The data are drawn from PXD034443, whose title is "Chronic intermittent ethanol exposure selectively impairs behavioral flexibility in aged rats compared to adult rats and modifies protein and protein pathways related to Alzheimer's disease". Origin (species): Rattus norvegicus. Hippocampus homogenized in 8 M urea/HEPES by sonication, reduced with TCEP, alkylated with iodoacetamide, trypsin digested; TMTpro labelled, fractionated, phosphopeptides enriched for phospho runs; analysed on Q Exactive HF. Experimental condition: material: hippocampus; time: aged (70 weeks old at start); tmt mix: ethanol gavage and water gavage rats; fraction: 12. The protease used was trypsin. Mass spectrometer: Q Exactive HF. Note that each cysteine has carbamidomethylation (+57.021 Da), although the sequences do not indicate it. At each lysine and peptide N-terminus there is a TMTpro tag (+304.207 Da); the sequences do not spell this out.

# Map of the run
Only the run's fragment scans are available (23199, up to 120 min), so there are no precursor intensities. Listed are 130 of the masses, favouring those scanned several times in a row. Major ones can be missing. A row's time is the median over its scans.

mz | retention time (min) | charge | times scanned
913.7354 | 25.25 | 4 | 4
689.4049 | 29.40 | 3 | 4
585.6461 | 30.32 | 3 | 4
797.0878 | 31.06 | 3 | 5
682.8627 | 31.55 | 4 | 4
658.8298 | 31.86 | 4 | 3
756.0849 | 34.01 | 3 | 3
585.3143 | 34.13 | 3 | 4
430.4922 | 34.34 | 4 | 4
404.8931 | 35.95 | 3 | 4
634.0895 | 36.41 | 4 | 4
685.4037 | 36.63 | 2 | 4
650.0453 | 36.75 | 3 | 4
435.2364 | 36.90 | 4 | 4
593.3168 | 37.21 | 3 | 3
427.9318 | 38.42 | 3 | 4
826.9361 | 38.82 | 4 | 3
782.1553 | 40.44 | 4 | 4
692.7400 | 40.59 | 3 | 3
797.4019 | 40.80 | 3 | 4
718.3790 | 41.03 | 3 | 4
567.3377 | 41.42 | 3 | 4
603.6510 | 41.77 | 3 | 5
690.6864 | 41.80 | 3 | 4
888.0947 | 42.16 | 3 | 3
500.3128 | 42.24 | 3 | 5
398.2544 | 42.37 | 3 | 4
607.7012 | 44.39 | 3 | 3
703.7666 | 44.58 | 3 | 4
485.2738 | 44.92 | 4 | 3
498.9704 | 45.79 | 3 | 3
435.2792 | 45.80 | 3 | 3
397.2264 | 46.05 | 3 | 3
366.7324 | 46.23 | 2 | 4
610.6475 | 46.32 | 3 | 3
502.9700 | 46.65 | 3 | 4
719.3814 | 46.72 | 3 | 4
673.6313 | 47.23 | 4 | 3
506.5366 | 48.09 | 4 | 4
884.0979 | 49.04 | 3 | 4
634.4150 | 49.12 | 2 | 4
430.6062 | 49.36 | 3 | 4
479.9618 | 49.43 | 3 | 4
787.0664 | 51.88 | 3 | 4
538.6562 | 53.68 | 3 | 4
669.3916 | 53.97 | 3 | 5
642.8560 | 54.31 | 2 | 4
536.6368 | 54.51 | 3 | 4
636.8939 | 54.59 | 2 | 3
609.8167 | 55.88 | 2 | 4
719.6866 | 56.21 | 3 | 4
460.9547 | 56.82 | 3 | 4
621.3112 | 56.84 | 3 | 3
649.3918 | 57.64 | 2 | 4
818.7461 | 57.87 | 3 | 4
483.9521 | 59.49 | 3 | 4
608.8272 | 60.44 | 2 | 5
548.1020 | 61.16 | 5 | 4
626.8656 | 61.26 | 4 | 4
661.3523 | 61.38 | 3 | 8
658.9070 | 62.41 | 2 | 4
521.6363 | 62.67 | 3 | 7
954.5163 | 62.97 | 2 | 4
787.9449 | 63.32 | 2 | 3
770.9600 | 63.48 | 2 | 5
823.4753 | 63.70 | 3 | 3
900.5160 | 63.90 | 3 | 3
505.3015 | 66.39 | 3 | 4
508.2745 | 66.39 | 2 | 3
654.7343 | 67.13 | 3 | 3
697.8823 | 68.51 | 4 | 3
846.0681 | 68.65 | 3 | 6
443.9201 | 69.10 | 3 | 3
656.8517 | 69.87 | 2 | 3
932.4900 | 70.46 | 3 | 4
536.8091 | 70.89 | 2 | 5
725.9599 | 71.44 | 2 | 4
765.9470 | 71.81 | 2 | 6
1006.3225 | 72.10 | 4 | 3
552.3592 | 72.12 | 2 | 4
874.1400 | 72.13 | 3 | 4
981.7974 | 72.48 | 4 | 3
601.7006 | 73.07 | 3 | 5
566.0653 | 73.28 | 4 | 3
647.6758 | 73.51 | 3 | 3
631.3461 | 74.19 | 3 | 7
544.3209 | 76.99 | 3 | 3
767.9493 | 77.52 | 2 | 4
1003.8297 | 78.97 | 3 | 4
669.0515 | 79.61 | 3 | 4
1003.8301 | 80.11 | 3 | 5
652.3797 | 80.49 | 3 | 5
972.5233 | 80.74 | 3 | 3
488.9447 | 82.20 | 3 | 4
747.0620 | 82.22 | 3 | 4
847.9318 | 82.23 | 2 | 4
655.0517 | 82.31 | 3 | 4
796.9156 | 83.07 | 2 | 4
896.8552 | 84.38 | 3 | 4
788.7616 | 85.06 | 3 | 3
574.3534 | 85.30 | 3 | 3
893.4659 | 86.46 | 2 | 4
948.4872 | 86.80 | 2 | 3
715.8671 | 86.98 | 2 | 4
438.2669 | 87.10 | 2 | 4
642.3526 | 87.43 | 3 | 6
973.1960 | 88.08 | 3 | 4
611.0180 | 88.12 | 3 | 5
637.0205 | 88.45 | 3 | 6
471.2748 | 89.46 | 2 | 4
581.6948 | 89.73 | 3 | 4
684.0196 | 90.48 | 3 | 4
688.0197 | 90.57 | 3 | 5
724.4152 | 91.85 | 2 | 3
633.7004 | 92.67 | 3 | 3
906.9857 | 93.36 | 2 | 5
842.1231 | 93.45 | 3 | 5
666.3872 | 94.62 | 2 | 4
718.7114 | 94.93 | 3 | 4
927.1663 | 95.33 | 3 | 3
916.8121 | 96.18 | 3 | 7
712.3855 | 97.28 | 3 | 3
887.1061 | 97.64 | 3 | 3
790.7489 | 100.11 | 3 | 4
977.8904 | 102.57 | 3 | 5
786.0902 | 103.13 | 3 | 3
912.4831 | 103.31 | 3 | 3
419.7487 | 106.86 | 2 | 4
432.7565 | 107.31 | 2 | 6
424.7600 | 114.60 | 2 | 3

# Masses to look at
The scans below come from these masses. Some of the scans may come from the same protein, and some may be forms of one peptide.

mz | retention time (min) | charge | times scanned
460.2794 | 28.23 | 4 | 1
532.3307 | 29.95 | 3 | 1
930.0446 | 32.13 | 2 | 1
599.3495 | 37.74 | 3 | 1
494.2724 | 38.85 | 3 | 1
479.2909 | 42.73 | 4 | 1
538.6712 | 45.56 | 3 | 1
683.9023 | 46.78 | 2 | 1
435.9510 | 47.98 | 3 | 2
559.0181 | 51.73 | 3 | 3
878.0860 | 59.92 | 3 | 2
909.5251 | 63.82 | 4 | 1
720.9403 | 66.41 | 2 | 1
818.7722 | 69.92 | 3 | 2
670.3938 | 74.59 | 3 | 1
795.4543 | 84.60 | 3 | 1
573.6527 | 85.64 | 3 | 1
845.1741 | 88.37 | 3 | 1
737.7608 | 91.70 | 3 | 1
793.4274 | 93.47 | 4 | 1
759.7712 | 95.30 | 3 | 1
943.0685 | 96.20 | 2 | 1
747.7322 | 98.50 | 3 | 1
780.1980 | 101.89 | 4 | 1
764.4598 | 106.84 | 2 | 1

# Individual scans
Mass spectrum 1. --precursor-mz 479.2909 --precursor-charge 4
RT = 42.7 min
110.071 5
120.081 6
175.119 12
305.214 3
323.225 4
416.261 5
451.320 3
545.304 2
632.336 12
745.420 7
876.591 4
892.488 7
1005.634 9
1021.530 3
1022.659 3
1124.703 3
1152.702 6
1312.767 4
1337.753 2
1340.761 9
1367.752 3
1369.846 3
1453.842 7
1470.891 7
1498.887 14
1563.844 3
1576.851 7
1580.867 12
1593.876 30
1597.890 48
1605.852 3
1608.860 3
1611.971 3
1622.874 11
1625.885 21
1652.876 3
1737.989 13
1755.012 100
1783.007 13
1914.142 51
Putative peptide: RKEFLSELQR
Est. probability: 99%
Lower-ranked matches: none in contention
Ion assignments:
m/z 1914.142: precursor
m/z 1498.887: b7
m/z 175.119: y1
m/z 632.336: y5
m/z 1005.634: b3-NH3
m/z 892.488: y7
m/z 1470.891: a7
m/z 745.420: y6
m/z 1453.842: y9
m/z 120.081: immonium F
m/z 1152.702: b4-NH3
m/z 416.261: y3
m/z 876.591: b2-NH3
m/z 1021.530: y8
m/z 1022.659: b3
m/z 305.214: tag ion
m/z 1611.971: b8
m/z 1369.846: b6
m/z 545.304: y4

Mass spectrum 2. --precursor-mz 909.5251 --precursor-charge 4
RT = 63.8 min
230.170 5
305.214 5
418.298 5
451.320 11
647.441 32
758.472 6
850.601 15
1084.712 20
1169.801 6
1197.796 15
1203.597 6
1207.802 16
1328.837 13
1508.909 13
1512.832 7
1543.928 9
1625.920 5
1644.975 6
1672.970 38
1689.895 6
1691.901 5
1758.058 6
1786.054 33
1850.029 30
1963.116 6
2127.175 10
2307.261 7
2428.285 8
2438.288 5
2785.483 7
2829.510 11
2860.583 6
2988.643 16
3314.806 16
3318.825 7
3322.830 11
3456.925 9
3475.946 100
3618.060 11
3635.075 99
Putative peptide: IKPHLMSQELPEDWDKQPVK
Est. probability: 99%
Lower-ranked matches: none in contention
Ion assignments:
m/z 3635.075: precursor
m/z 1672.970: b9
m/z 1786.054: b10
m/z 647.441: y3
m/z 1850.029: y10
m/z 1084.712: b4
m/z 1207.802: y5
m/z 2988.643: b17
m/z 1197.796: b5
m/z 850.601: b2
m/z 1508.909: y7
m/z 1328.837: b6
m/z 451.320: y1
m/z 2127.175: b13
m/z 1543.928: b8
m/z 2428.285: b15
m/z 2307.261: y14
m/z 2785.483: y18
m/z 1963.116: y11
m/z 2860.583: b16
m/z 1169.801: a5
m/z 1644.975: a9
m/z 758.472: y4-NH3
m/z 1758.058: a10
m/z 418.298: b1
m/z 2438.288: y15
m/z 305.214: tag ion

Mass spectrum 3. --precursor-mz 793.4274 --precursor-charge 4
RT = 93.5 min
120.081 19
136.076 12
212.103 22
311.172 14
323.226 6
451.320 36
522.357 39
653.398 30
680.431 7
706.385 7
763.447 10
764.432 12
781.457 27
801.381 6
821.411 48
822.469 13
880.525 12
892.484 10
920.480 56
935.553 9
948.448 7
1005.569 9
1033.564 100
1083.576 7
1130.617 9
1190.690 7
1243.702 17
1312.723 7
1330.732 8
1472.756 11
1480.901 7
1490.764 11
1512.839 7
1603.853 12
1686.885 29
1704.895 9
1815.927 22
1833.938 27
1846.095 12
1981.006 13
Putative peptide: TYHDVIPISCLTEFPNVVQMAK
Est. probability: 99%
Lower-ranked matches: none in contention
Ion assignments:
m/z 1033.564: b6
m/z 920.480: b5
m/z 821.411: b4
m/z 522.357: y2
m/z 451.320: y1
m/z 653.398: y3
m/z 1686.885: b12-H2O
m/z 1833.938: b13
m/z 781.457: y4
m/z 1815.927: b13-H2O
m/z 212.103: int(PN)
m/z 120.081: immonium F
m/z 1243.702: b8
m/z 311.172: int(PNV)
m/z 1981.006: b14
m/z 1603.853: b11
m/z 880.525: y5
m/z 136.076: immonium Y
m/z 764.432: y4-NH3
m/z 1490.764: b10
m/z 1472.756: b10-H2O
m/z 892.484: a5
m/z 763.447: y4-H2O
m/z 1704.895: b12
m/z 1005.569: a6
m/z 1130.617: b7
m/z 1330.732: b9
m/z 706.385: b3
m/z 1190.690: y8
m/z 1312.723: b9-H2O

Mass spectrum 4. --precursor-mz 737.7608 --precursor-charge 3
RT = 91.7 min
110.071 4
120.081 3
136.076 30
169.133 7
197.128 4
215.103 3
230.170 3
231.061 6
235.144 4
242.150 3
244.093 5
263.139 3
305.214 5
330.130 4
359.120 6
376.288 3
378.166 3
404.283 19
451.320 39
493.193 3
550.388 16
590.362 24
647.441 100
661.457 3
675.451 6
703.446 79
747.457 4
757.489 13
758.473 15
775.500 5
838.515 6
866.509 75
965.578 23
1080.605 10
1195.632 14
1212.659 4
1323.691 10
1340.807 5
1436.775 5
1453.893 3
Putative peptide: VWLYVDDQLQPVK
Est. probability: 99%
Lower-ranked matches: none in contention
Ion assignments:
m/z 647.441: y3
m/z 703.446: b3
m/z 866.509: b4
m/z 451.320: y1
m/z 136.076: immonium Y
m/z 590.362: b2
m/z 965.578: b5
m/z 404.283: b1
m/z 550.388: y2
m/z 758.473: y4-NH3
m/z 1195.632: b7
m/z 757.489: y4-H2O
m/z 1080.605: b6
m/z 1323.691: b8
m/z 169.133: int(PV-CO)
m/z 231.061: int(DD)
m/z 838.515: a4
m/z 359.120: int(DDQ)
m/z 675.451: a3
m/z 1436.775: b9
m/z 775.500: y4
m/z 244.093: int(DQ)
m/z 305.214: tag ion
m/z 330.130: int(VDD)
m/z 197.128: int(PV)
m/z 235.144: int(YV-CO)
m/z 215.103: int(VD)
m/z 378.166: int(YVD)
m/z 376.288: a1
m/z 493.193: int(YVDD)
m/z 263.139: int(YV)
m/z 242.150: int(QL)

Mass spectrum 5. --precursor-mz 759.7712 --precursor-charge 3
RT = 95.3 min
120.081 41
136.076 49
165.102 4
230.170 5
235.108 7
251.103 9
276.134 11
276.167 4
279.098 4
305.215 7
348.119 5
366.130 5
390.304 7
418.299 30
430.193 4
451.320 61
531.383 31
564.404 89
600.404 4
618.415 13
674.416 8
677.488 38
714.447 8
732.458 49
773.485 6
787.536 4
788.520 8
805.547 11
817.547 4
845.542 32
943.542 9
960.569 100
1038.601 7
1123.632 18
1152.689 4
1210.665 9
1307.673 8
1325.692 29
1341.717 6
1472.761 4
Putative peptide: IISNLDYSDFQIIK
Est. probability: 99%
Lower-ranked matches: none in contention
Ion assignments:
m/z 960.569: b6
m/z 564.404: y2
m/z 451.320: y1
m/z 136.076: immonium Y
m/z 732.458: b4
m/z 120.081: immonium F
m/z 677.488: y3
m/z 845.542: b5
m/z 531.383: b2
m/z 418.299: b1
m/z 1325.692: b9
m/z 1123.632: b7
m/z 618.415: b3
m/z 805.547: y4
m/z 276.134: int(FQ)
m/z 1210.665: b8
m/z 251.103: int(YS)
m/z 943.542: b6-NH3
m/z 714.447: b4-H2O
m/z 788.520: y4-NH3
m/z 1307.673: b9-H2O
m/z 305.215: tag ion
m/z 390.304: a1
m/z 366.130: int(DYS)
m/z 348.119: int(DYS-H2O)
m/z 787.536: y4-H2O
m/z 1472.761: b10
m/z 817.547: a5
m/z 430.193: int(SNLD)
m/z 279.098: int(DY)
m/z 600.404: b3-H2O

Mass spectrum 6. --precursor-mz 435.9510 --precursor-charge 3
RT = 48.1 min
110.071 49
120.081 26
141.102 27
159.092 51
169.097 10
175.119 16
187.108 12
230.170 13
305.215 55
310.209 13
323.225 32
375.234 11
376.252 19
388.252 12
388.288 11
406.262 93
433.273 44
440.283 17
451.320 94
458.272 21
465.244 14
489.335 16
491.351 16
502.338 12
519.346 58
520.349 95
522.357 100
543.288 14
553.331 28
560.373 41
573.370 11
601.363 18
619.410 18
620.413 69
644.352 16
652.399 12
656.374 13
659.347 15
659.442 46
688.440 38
Putative peptide: TLPAPAK
Est. probability: 95%
Lower-ranked matches: none in contention
Ion assignments:
m/z 522.357: y2
m/z 451.320: y1
m/z 406.262: b1
m/z 519.346: b2
m/z 305.215: tag ion
m/z 619.410: y3
m/z 491.351: a2
m/z 310.209: y3²⁺

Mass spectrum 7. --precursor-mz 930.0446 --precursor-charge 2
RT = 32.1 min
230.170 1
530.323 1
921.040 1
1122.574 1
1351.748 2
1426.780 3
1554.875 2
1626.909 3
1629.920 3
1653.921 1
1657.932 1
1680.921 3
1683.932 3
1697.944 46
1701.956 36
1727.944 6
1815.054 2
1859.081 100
Putative peptide: KYTQAEGK plus a sodium ion in place of a proton (+21.982 Da), site not determined
Est. probability: 40%
Lower-ranked matches: none in contention
Ion assignments:
m/z 1859.081: precursor
m/z 1351.748: b6
m/z 921.040: precursor-H2O²⁺
m/z 1122.574: y7

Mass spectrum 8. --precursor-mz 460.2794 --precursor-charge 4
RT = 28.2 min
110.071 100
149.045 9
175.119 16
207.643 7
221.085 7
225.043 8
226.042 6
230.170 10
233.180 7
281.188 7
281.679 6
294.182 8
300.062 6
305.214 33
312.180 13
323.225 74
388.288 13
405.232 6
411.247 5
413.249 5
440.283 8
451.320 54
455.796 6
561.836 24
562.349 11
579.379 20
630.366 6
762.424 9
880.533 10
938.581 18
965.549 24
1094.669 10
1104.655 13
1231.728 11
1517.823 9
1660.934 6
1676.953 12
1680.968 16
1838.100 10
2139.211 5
Putative peptide: unknown

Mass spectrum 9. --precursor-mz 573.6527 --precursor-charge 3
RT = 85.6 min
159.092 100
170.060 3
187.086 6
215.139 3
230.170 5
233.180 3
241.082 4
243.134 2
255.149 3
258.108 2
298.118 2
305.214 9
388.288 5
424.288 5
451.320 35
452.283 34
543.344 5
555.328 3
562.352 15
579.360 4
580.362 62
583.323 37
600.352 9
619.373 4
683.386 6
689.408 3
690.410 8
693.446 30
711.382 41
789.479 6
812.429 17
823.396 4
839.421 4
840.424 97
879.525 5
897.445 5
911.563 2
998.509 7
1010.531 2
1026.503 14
Putative peptide: FMQEWLEK
Est. probability: 99%
Lower-ranked matches: none in contention
Ion assignments:
m/z 159.092: immonium W
m/z 840.424: b4
m/z 580.362: y2
m/z 711.382: b3
m/z 583.323: b2
m/z 451.320: y1
m/z 452.283: b1
m/z 693.446: y3
m/z 812.429: a4
m/z 562.352: y2-H2O
m/z 1026.503: b5
m/z 305.214: tag ion
m/z 998.509: a5
m/z 683.386: a3
m/z 879.525: y4
m/z 424.288: a1
m/z 823.396: b4-NH3
m/z 555.328: a2
m/z 215.139: int(LE-CO)
m/z 258.108: int(QE)
m/z 243.134: int(LE)

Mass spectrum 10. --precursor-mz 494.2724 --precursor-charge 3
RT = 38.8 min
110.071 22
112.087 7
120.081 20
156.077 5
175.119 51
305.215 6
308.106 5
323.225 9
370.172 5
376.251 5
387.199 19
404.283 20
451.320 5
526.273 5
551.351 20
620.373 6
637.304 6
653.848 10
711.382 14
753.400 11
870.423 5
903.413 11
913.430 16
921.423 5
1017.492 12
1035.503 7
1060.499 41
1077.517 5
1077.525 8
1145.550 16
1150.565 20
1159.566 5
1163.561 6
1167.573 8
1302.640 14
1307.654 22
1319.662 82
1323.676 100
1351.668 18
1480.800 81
Putative peptide: VFCVQRPDR
Est. probability: 99%
Lower-ranked matches: none in contention
Ion assignments:
m/z 1480.800: precursor
m/z 175.119: y1
m/z 1060.499: y8-NH3
m/z 404.283: b1
m/z 120.081: immonium F
m/z 551.351: b2
m/z 387.199: y3
m/z 913.430: y7-NH3
m/z 711.382: b3
m/z 753.400: y6-NH3
m/z 653.848: b8²⁺
m/z 1077.525: y8
m/z 112.087: immonium R-NH3
m/z 305.215: tag ion
m/z 526.273: y4-NH3
m/z 370.172: y3-NH3

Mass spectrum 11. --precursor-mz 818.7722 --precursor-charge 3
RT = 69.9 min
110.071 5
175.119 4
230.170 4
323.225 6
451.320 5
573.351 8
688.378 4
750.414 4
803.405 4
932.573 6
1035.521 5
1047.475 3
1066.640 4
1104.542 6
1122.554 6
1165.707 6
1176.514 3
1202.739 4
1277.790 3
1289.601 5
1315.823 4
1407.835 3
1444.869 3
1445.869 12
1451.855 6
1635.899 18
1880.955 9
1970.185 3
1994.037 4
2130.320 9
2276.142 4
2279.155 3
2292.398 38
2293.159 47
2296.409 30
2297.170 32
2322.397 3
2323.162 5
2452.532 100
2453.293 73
Putative peptide: EKEAVLEEDDDLWVR
Est. probability: 90%
Lower-ranked matches: none in contention
Ion assignments:
m/z 573.351: y4
m/z 1165.707: b5
m/z 1289.601: y10
m/z 688.378: y5
m/z 1066.640: b4
m/z 803.405: y6
m/z 175.119: y1
m/z 1407.835: b7
m/z 1176.514: y9
m/z 1047.475: y8

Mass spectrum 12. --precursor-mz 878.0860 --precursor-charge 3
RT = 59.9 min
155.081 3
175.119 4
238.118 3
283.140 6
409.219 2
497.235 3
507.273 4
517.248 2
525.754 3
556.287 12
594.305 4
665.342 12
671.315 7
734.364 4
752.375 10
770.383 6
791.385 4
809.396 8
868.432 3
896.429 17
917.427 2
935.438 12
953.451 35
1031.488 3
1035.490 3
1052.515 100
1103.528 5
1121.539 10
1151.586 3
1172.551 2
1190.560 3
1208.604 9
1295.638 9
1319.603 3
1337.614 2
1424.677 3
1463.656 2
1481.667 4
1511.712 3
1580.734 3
Putative peptide: SDSASGSGPASESGVPGQVDFYAR
Est. probability: 99%
Lower-ranked matches: none in contention
Ion assignments:
m/z 1052.515: y9
m/z 953.451: b8
m/z 896.429: b7
m/z 665.342: b4
m/z 556.287: y4
m/z 935.438: b8-H2O
m/z 1121.539: b10
m/z 752.375: b5
m/z 1295.638: y12
m/z 1208.604: y11
m/z 809.396: b6
m/z 671.315: y5
m/z 770.383: y6
m/z 283.140: int(PGQ)
m/z 1103.528: b10-H2O
m/z 791.385: b6-H2O
m/z 507.273: b2
m/z 734.364: b5-H2O
m/z 594.305: b3
m/z 175.119: y1
m/z 1481.667: b14
m/z 1035.490: y9-NH3
m/z 1151.586: y10
m/z 1424.677: y13
m/z 1511.712: y14
m/z 1319.603: b12-H2O
m/z 155.081: int(GP)
m/z 1190.560: b11-H2O
m/z 497.235: int(PGQVD)
m/z 1580.734: b15
m/z 868.432: a7
m/z 1463.656: b14-H2O
m/z 409.219: y3
m/z 1337.614: b12

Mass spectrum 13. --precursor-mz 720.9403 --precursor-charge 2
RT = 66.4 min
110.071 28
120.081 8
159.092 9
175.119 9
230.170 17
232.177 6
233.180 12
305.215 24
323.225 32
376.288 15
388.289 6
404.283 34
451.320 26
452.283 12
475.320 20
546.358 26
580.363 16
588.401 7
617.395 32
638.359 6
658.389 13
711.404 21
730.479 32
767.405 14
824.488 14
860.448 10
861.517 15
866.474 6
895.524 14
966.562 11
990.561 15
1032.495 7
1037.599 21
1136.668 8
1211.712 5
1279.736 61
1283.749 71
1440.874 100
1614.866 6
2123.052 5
Putative peptide: VAAALMEK
Est. probability: 99%
Lower-ranked matches: none in contention
Ion assignments:
m/z 1440.874: precursor
m/z 404.283: b1
m/z 617.395: b4
m/z 730.479: b5
m/z 546.358: b3
m/z 451.320: y1
m/z 305.215: tag ion
m/z 711.404: y3
m/z 1037.599: y7
m/z 475.320: b2
m/z 580.363: y2
m/z 376.288: a1
m/z 990.561: b7
m/z 861.517: b6
m/z 824.488: y4
m/z 895.524: y5
m/z 966.562: y6

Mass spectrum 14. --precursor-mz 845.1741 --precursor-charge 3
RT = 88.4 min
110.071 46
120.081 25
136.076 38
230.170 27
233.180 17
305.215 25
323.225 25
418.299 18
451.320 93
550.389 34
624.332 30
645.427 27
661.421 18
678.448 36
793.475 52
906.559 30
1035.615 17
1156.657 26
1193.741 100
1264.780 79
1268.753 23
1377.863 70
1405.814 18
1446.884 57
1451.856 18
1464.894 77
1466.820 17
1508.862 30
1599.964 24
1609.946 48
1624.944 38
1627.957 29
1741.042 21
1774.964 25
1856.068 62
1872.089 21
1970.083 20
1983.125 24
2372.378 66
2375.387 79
Putative peptide: LKVEDALSYLDQVK
Est. probability: 99%
Lower-ranked matches: none in contention
Ion assignments:
m/z 1193.741: b5
m/z 451.320: y1
m/z 1264.780: b6
m/z 1464.894: b8
m/z 1377.863: b7
m/z 1856.068: b11
m/z 1446.884: b8-H2O
m/z 793.475: y4
m/z 1609.946: b9-H2O
m/z 136.076: immonium Y
m/z 678.448: y3
m/z 550.389: y2
m/z 906.559: y5
m/z 1627.957: b9
m/z 1156.657: y7
m/z 305.215: tag ion
m/z 1599.964: a9
m/z 1741.042: b10
m/z 418.299: b1
m/z 661.421: y3-NH3

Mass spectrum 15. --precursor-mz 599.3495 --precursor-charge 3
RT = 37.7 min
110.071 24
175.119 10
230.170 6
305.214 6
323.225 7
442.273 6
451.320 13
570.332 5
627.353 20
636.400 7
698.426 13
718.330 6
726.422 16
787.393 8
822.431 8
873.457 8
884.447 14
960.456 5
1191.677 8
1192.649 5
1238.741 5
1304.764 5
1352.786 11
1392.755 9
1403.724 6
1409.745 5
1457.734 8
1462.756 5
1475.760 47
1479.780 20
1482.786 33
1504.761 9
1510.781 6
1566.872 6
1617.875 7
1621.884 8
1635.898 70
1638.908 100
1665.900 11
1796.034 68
Putative peptide: VKLECNPTAR
Est. probability: 90%
Lower-ranked matches: none in contention
Ion assignments:
m/z 1796.034: precursor
m/z 1352.786: b6
m/z 175.119: y1
m/z 1392.755: y9
m/z 305.214: tag ion
m/z 718.330: y6
m/z 960.456: y8
m/z 1238.741: b5

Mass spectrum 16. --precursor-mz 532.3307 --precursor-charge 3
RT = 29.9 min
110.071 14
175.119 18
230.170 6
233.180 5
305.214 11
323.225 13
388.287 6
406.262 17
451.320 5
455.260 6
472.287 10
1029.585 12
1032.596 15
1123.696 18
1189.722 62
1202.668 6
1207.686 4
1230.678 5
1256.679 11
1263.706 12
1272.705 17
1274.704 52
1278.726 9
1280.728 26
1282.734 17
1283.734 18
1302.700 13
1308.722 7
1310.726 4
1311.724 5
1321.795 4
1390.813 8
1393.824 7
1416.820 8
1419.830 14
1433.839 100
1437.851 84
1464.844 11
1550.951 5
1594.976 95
Putative peptide: TPSTKPTVR
Est. probability: 99%
Lower-ranked matches: none in contention
Ion assignments:
m/z 1594.976: precursor
m/z 1189.722: y8
m/z 1123.696: b5
m/z 175.119: y1
m/z 406.262: b1
m/z 305.214: tag ion
m/z 472.287: y4
m/z 455.260: y4-NH3
m/z 1321.795: b7

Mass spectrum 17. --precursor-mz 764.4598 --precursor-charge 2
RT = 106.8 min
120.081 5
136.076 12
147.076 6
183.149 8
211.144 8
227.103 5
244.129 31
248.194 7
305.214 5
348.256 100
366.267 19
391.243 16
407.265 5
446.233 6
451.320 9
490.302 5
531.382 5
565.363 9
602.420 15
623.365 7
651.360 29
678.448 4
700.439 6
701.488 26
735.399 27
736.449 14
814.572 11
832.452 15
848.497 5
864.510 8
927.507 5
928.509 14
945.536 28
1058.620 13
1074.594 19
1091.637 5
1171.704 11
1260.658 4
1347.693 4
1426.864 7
Putative peptide: EGPFPLILLPQ
Est. probability: 99%
Lower-ranked matches: none in contention
Ion assignments:
m/z 244.129: y2
m/z 945.536: b6
m/z 735.399: b4
m/z 832.452: b5
m/z 1058.620: b7
m/z 1171.704: b8
m/z 147.076: y1
m/z 120.081: immonium F
m/z 305.214: tag ion
m/z 227.103: y2-NH3

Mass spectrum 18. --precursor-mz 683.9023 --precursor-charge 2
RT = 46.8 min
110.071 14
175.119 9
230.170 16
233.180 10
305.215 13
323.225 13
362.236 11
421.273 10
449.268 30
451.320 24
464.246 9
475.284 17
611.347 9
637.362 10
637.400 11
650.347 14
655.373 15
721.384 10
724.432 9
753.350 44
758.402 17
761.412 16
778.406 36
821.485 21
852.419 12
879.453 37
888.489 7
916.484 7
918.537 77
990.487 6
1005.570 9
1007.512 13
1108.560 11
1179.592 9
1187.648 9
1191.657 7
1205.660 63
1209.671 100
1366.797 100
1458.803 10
Putative peptide: GSPPSWK
Est. probability: 99%
Lower-ranked matches: none in contention
Ion assignments:
m/z 1366.797: precursor
m/z 918.537: y5
m/z 449.268: b2
m/z 451.320: y1
m/z 821.485: y4
m/z 305.215: tag ion
m/z 362.236: b1
m/z 637.400: y2
m/z 421.273: a2
m/z 724.432: y3
m/z 1005.570: y6
m/z 888.489: a6
m/z 916.484: b6

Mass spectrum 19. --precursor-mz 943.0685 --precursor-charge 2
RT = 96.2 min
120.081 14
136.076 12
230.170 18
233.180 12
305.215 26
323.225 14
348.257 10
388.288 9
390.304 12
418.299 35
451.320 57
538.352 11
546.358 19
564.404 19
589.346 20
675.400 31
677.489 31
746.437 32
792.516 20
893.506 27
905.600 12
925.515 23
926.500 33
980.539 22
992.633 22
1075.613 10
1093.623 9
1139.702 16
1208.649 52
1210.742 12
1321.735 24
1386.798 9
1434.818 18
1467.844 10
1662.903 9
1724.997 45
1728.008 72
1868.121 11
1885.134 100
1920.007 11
Putative peptide: LQEAFSLDLLK
Est. probability: 99%
Lower-ranked matches: none in contention
Ion assignments:
m/z 1885.134: precursor
m/z 451.320: y1
m/z 1208.649: b8
m/z 418.299: b1
m/z 746.437: b4
m/z 675.400: b3
m/z 677.489: y3
m/z 893.506: b5
m/z 305.215: tag ion
m/z 1321.735: b9
m/z 980.539: b6
m/z 992.633: y6
m/z 792.516: y4
m/z 564.404: y2
m/z 546.358: b2
m/z 1434.818: b10
m/z 1139.702: y7
m/z 120.081: immonium F
m/z 390.304: a1
m/z 905.600: y5
m/z 1210.742: y8
m/z 1467.844: y10
m/z 1075.613: b7-H2O
m/z 1093.623: b7

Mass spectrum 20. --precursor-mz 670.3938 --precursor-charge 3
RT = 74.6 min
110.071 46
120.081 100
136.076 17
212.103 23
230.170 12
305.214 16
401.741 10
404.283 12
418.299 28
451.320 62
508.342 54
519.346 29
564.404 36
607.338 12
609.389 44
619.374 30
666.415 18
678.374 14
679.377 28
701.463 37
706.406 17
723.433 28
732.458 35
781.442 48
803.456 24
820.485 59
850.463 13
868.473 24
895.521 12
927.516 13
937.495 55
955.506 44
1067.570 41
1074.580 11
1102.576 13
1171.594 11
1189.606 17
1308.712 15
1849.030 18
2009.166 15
Putative peptide: VSQLYGDLQHLK
Est. probability: 99%
Lower-ranked matches: none in contention
Ion assignments:
m/z 451.320: y1
m/z 110.071: immonium H
m/z 1067.570: b7
m/z 701.463: y3
m/z 564.404: y2
m/z 732.458: b4
m/z 619.374: b3
m/z 803.456: y11²⁺
m/z 136.076: immonium Y
m/z 305.214: tag ion
m/z 2009.166: precursor
m/z 1308.712: b9
m/z 404.283: b1
m/z 895.521: b5
Another precursor seems to contribute: LTFDSSFSPNTGK, charge 3, m/z 670.37; its peaks: y2 508.342, b2 519.346, y3 609.389, b3 666.415, y4 723.433, b4 781.442, y5 820.485, b5 868.473, b6 955.506, b7 1102.576, b8 1189.606

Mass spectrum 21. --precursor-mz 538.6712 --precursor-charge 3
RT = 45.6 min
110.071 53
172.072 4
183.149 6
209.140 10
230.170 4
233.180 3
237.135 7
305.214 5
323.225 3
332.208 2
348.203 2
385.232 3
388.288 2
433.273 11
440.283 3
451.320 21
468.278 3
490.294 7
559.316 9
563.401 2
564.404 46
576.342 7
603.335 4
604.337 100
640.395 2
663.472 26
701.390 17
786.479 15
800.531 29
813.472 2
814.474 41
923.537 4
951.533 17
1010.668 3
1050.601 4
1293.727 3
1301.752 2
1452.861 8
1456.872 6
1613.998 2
Putative peptide: QGNPIHVLK
Est. probability: 99%
Lower-ranked matches: none in contention
Ion assignments:
m/z 604.337: b3
m/z 110.071: immonium H
m/z 564.404: y2
m/z 814.474: b5
m/z 800.531: y4
m/z 663.472: y3
m/z 451.320: y1
m/z 701.390: b4
m/z 951.533: b6
m/z 786.479: a5
m/z 433.273: b1
m/z 209.140: int(HV-CO)
m/z 576.342: a3
m/z 237.135: int(HV)
m/z 490.294: b2
m/z 305.214: tag ion
m/z 1050.601: b7
m/z 172.072: int(GN)
m/z 923.537: a6
m/z 1010.668: y6
m/z 1613.998: precursor
m/z 348.203: int(PIH)

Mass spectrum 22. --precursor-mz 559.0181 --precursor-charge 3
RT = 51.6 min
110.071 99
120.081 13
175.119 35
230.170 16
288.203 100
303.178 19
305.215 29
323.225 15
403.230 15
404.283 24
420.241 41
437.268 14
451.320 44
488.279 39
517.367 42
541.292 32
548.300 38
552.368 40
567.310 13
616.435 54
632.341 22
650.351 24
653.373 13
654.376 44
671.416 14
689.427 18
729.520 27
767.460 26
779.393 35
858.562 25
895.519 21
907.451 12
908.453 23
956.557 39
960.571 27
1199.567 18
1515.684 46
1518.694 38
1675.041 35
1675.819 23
Putative peptide: VLVLEQHTK
Est. probability: 99%
Lower-ranked matches: none in contention
Ion assignments:
m/z 110.071: immonium H
m/z 616.435: b3
m/z 451.320: y1
m/z 517.367: b2
m/z 552.368: y2
m/z 1675.041: precursor
m/z 305.215: tag ion
m/z 729.520: b4
m/z 858.562: b5
m/z 404.283: b1
m/z 689.427: y3
m/z 671.416: y3-H2O

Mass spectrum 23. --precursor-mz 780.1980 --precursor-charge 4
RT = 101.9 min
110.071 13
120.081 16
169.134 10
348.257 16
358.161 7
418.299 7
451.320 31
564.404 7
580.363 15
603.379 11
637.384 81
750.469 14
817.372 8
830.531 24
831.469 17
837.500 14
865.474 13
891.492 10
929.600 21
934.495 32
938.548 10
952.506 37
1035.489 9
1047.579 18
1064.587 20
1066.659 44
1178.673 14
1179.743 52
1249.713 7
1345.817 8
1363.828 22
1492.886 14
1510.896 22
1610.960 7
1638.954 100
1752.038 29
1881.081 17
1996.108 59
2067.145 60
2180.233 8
Putative peptide: ILLADVHLPSFQLEDALTSIGEK
Est. probability: 99%
Lower-ranked matches: none in contention
Ion assignments:
m/z 1638.954: b12
m/z 637.384: y3
m/z 2067.145: b16
m/z 1996.108: b15
m/z 1179.743: b8
m/z 1066.659: b7
m/z 451.320: y1
m/z 1752.038: b13
m/z 830.531: b5
m/z 1510.896: b11
m/z 1363.828: b10
m/z 929.600: b6
m/z 1881.081: b14
m/z 120.081: immonium F
m/z 580.363: y2
m/z 750.469: y4
m/z 837.500: y5
m/z 1492.886: b11-H2O
m/z 110.071: immonium H
m/z 938.548: y6
m/z 1345.817: b10-H2O
m/z 2180.233: b17
m/z 1610.960: a12
m/z 358.161: int(LED)
m/z 418.299: b1

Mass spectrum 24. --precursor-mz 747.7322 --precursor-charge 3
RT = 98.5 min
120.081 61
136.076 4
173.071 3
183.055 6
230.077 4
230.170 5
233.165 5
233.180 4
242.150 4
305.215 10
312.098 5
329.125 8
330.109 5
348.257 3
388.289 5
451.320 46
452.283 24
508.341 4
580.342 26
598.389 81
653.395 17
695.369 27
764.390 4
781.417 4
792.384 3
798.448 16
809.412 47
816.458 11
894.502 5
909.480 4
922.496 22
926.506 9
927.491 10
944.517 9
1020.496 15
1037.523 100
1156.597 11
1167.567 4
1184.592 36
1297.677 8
Putative peptide: no peptide assigned

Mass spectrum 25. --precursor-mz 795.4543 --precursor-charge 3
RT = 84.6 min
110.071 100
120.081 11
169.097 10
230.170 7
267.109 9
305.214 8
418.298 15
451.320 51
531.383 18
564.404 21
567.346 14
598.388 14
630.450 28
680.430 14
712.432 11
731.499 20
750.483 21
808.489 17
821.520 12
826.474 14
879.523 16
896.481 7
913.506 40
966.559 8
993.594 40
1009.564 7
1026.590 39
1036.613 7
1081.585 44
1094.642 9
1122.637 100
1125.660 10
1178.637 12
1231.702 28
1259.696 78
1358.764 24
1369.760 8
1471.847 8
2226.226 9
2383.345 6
Putative peptide: LIVTFDEHVISNNFK
Est. probability: 99%
Lower-ranked matches: none in contention
Ion assignments:
m/z 1122.637: b7
m/z 110.071: immonium H
m/z 1259.696: b8
m/z 451.320: y1
m/z 913.506: y5
m/z 993.594: b6
m/z 1026.590: y6
m/z 630.450: b3
m/z 1231.702: a8
m/z 1358.764: b9
m/z 731.499: b4
m/z 531.383: b2
m/z 418.298: b1
m/z 598.388: y2
m/z 826.474: y4
m/z 712.432: y3
m/z 120.081: immonium F
m/z 1125.660: y7
m/z 1094.642: a7
m/z 267.109: int(EH)
m/z 305.214: tag ion
m/z 1471.847: b10
m/z 1009.564: y6-NH3
m/z 896.481: y5-NH3

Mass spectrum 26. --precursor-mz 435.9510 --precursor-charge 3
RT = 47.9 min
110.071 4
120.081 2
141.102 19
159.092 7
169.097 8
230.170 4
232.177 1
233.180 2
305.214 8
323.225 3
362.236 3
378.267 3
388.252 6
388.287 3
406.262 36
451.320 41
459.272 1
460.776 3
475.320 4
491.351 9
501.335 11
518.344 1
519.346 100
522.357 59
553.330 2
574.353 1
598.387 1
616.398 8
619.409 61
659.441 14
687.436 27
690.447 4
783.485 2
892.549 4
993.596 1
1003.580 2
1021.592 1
Same precursor as scan 6 and at about the same time. Shared peaks include scan 6's b1, b2, y1, y2 and y3.
Putative peptide: TLPAPAK
Est. probability: 99%
Lower-ranked matches: none in contention
Ion assignments:
m/z 519.346: b2
m/z 619.409: y3
m/z 522.357: y2
m/z 451.320: y1
m/z 406.262: b1
m/z 687.436: b4
m/z 141.102: int(PA-CO)
m/z 659.441: a4
m/z 501.335: b2-H2O
m/z 491.351: a2
m/z 616.398: b3
m/z 169.097: int(PA)
m/z 305.214: tag ion
m/z 690.447: y4
m/z 378.267: a1
m/z 598.387: b3-H2O

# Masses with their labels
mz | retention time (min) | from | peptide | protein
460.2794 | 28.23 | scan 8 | unlabelled | -
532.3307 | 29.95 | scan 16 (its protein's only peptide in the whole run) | TPSTKPTVR | Mtss2 (rests on one peptide)
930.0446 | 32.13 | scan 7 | KYTQAEGK with a sodium ion in place of a proton (+21.982 Da); the site is not settled (only a guess) | Acyp1, if the peptide is right
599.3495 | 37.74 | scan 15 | VKLECNPTAR | Rap1gap
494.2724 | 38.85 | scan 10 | VFCVQRPDR | Aamp
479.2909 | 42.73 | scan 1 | RKEFLSELQR | Septin8
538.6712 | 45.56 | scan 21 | QGNPIHVLK | Aamp
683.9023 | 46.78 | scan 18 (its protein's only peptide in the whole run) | GSPPSWK | Nts (rests on one peptide)
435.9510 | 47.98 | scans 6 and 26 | TLPAPAK | Cpne1
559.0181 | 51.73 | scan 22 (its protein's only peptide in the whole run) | VLVLEQHTK | Retsat (rests on one peptide)
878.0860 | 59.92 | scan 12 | SDSASGSGPASESGVPGQVDFYAR | Pdk1
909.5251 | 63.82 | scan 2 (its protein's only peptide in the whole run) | IKPHLMSQELPEDWDKQPVK | P4hb (rests on one peptide)
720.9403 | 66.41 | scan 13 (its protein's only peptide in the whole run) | VAAALMEK | Dip2a (rests on one peptide)
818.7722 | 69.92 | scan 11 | EKEAVLEEDDDLWVR | Stxbp3
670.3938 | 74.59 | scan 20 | VSQLYGDLQHLK | Sdha
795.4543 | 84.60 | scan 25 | LIVTFDEHVISNNFK | Rap1gap
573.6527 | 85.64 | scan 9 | FMQEWLEK | Acyp1
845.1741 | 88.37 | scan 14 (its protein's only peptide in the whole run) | LKVEDALSYLDQVK | Sin3a (rests on one peptide)
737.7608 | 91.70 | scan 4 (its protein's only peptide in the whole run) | VWLYVDDQLQPVK | Lama5 (rests on one peptide)
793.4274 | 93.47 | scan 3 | TYHDVIPISCLTEFPNVVQMAK | Rap1gap
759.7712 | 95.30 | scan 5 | IISNLDYSDFQIIK | Acyp1
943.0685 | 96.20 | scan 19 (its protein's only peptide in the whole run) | LQEAFSLDLLK | Mrpl44 (rests on one peptide)
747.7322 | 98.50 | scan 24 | unlabelled | -
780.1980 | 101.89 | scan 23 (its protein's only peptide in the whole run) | ILLADVHLPSFQLEDALTSIGEK | Tcp11l1 (rests on one peptide)
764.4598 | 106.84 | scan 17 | EGPFPLILLPQ | Rap1gap

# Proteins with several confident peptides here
- Scans 3, 15, 17 and 25: 4 peptides of Rap1 GTPase-activating protein (Rap1gap, A0A8I5ZN32). These scans cover residues 104-114, 143-152, 201-222 and 244-258 of its 753 residues.
- Scans 5 and 9: 2 peptides of acylphosphatase (Acyp1, A0A0G2K899). These scans cover residues 176-183 and 201-214 of its 214 residues. Scan 7 may belong here too.
- Scans 10 and 21: 2 peptides of Angio-associated, migratory cell protein (Aamp, G3V7V2). These scans cover residues 247-255 and 427-435 of its 435 residues.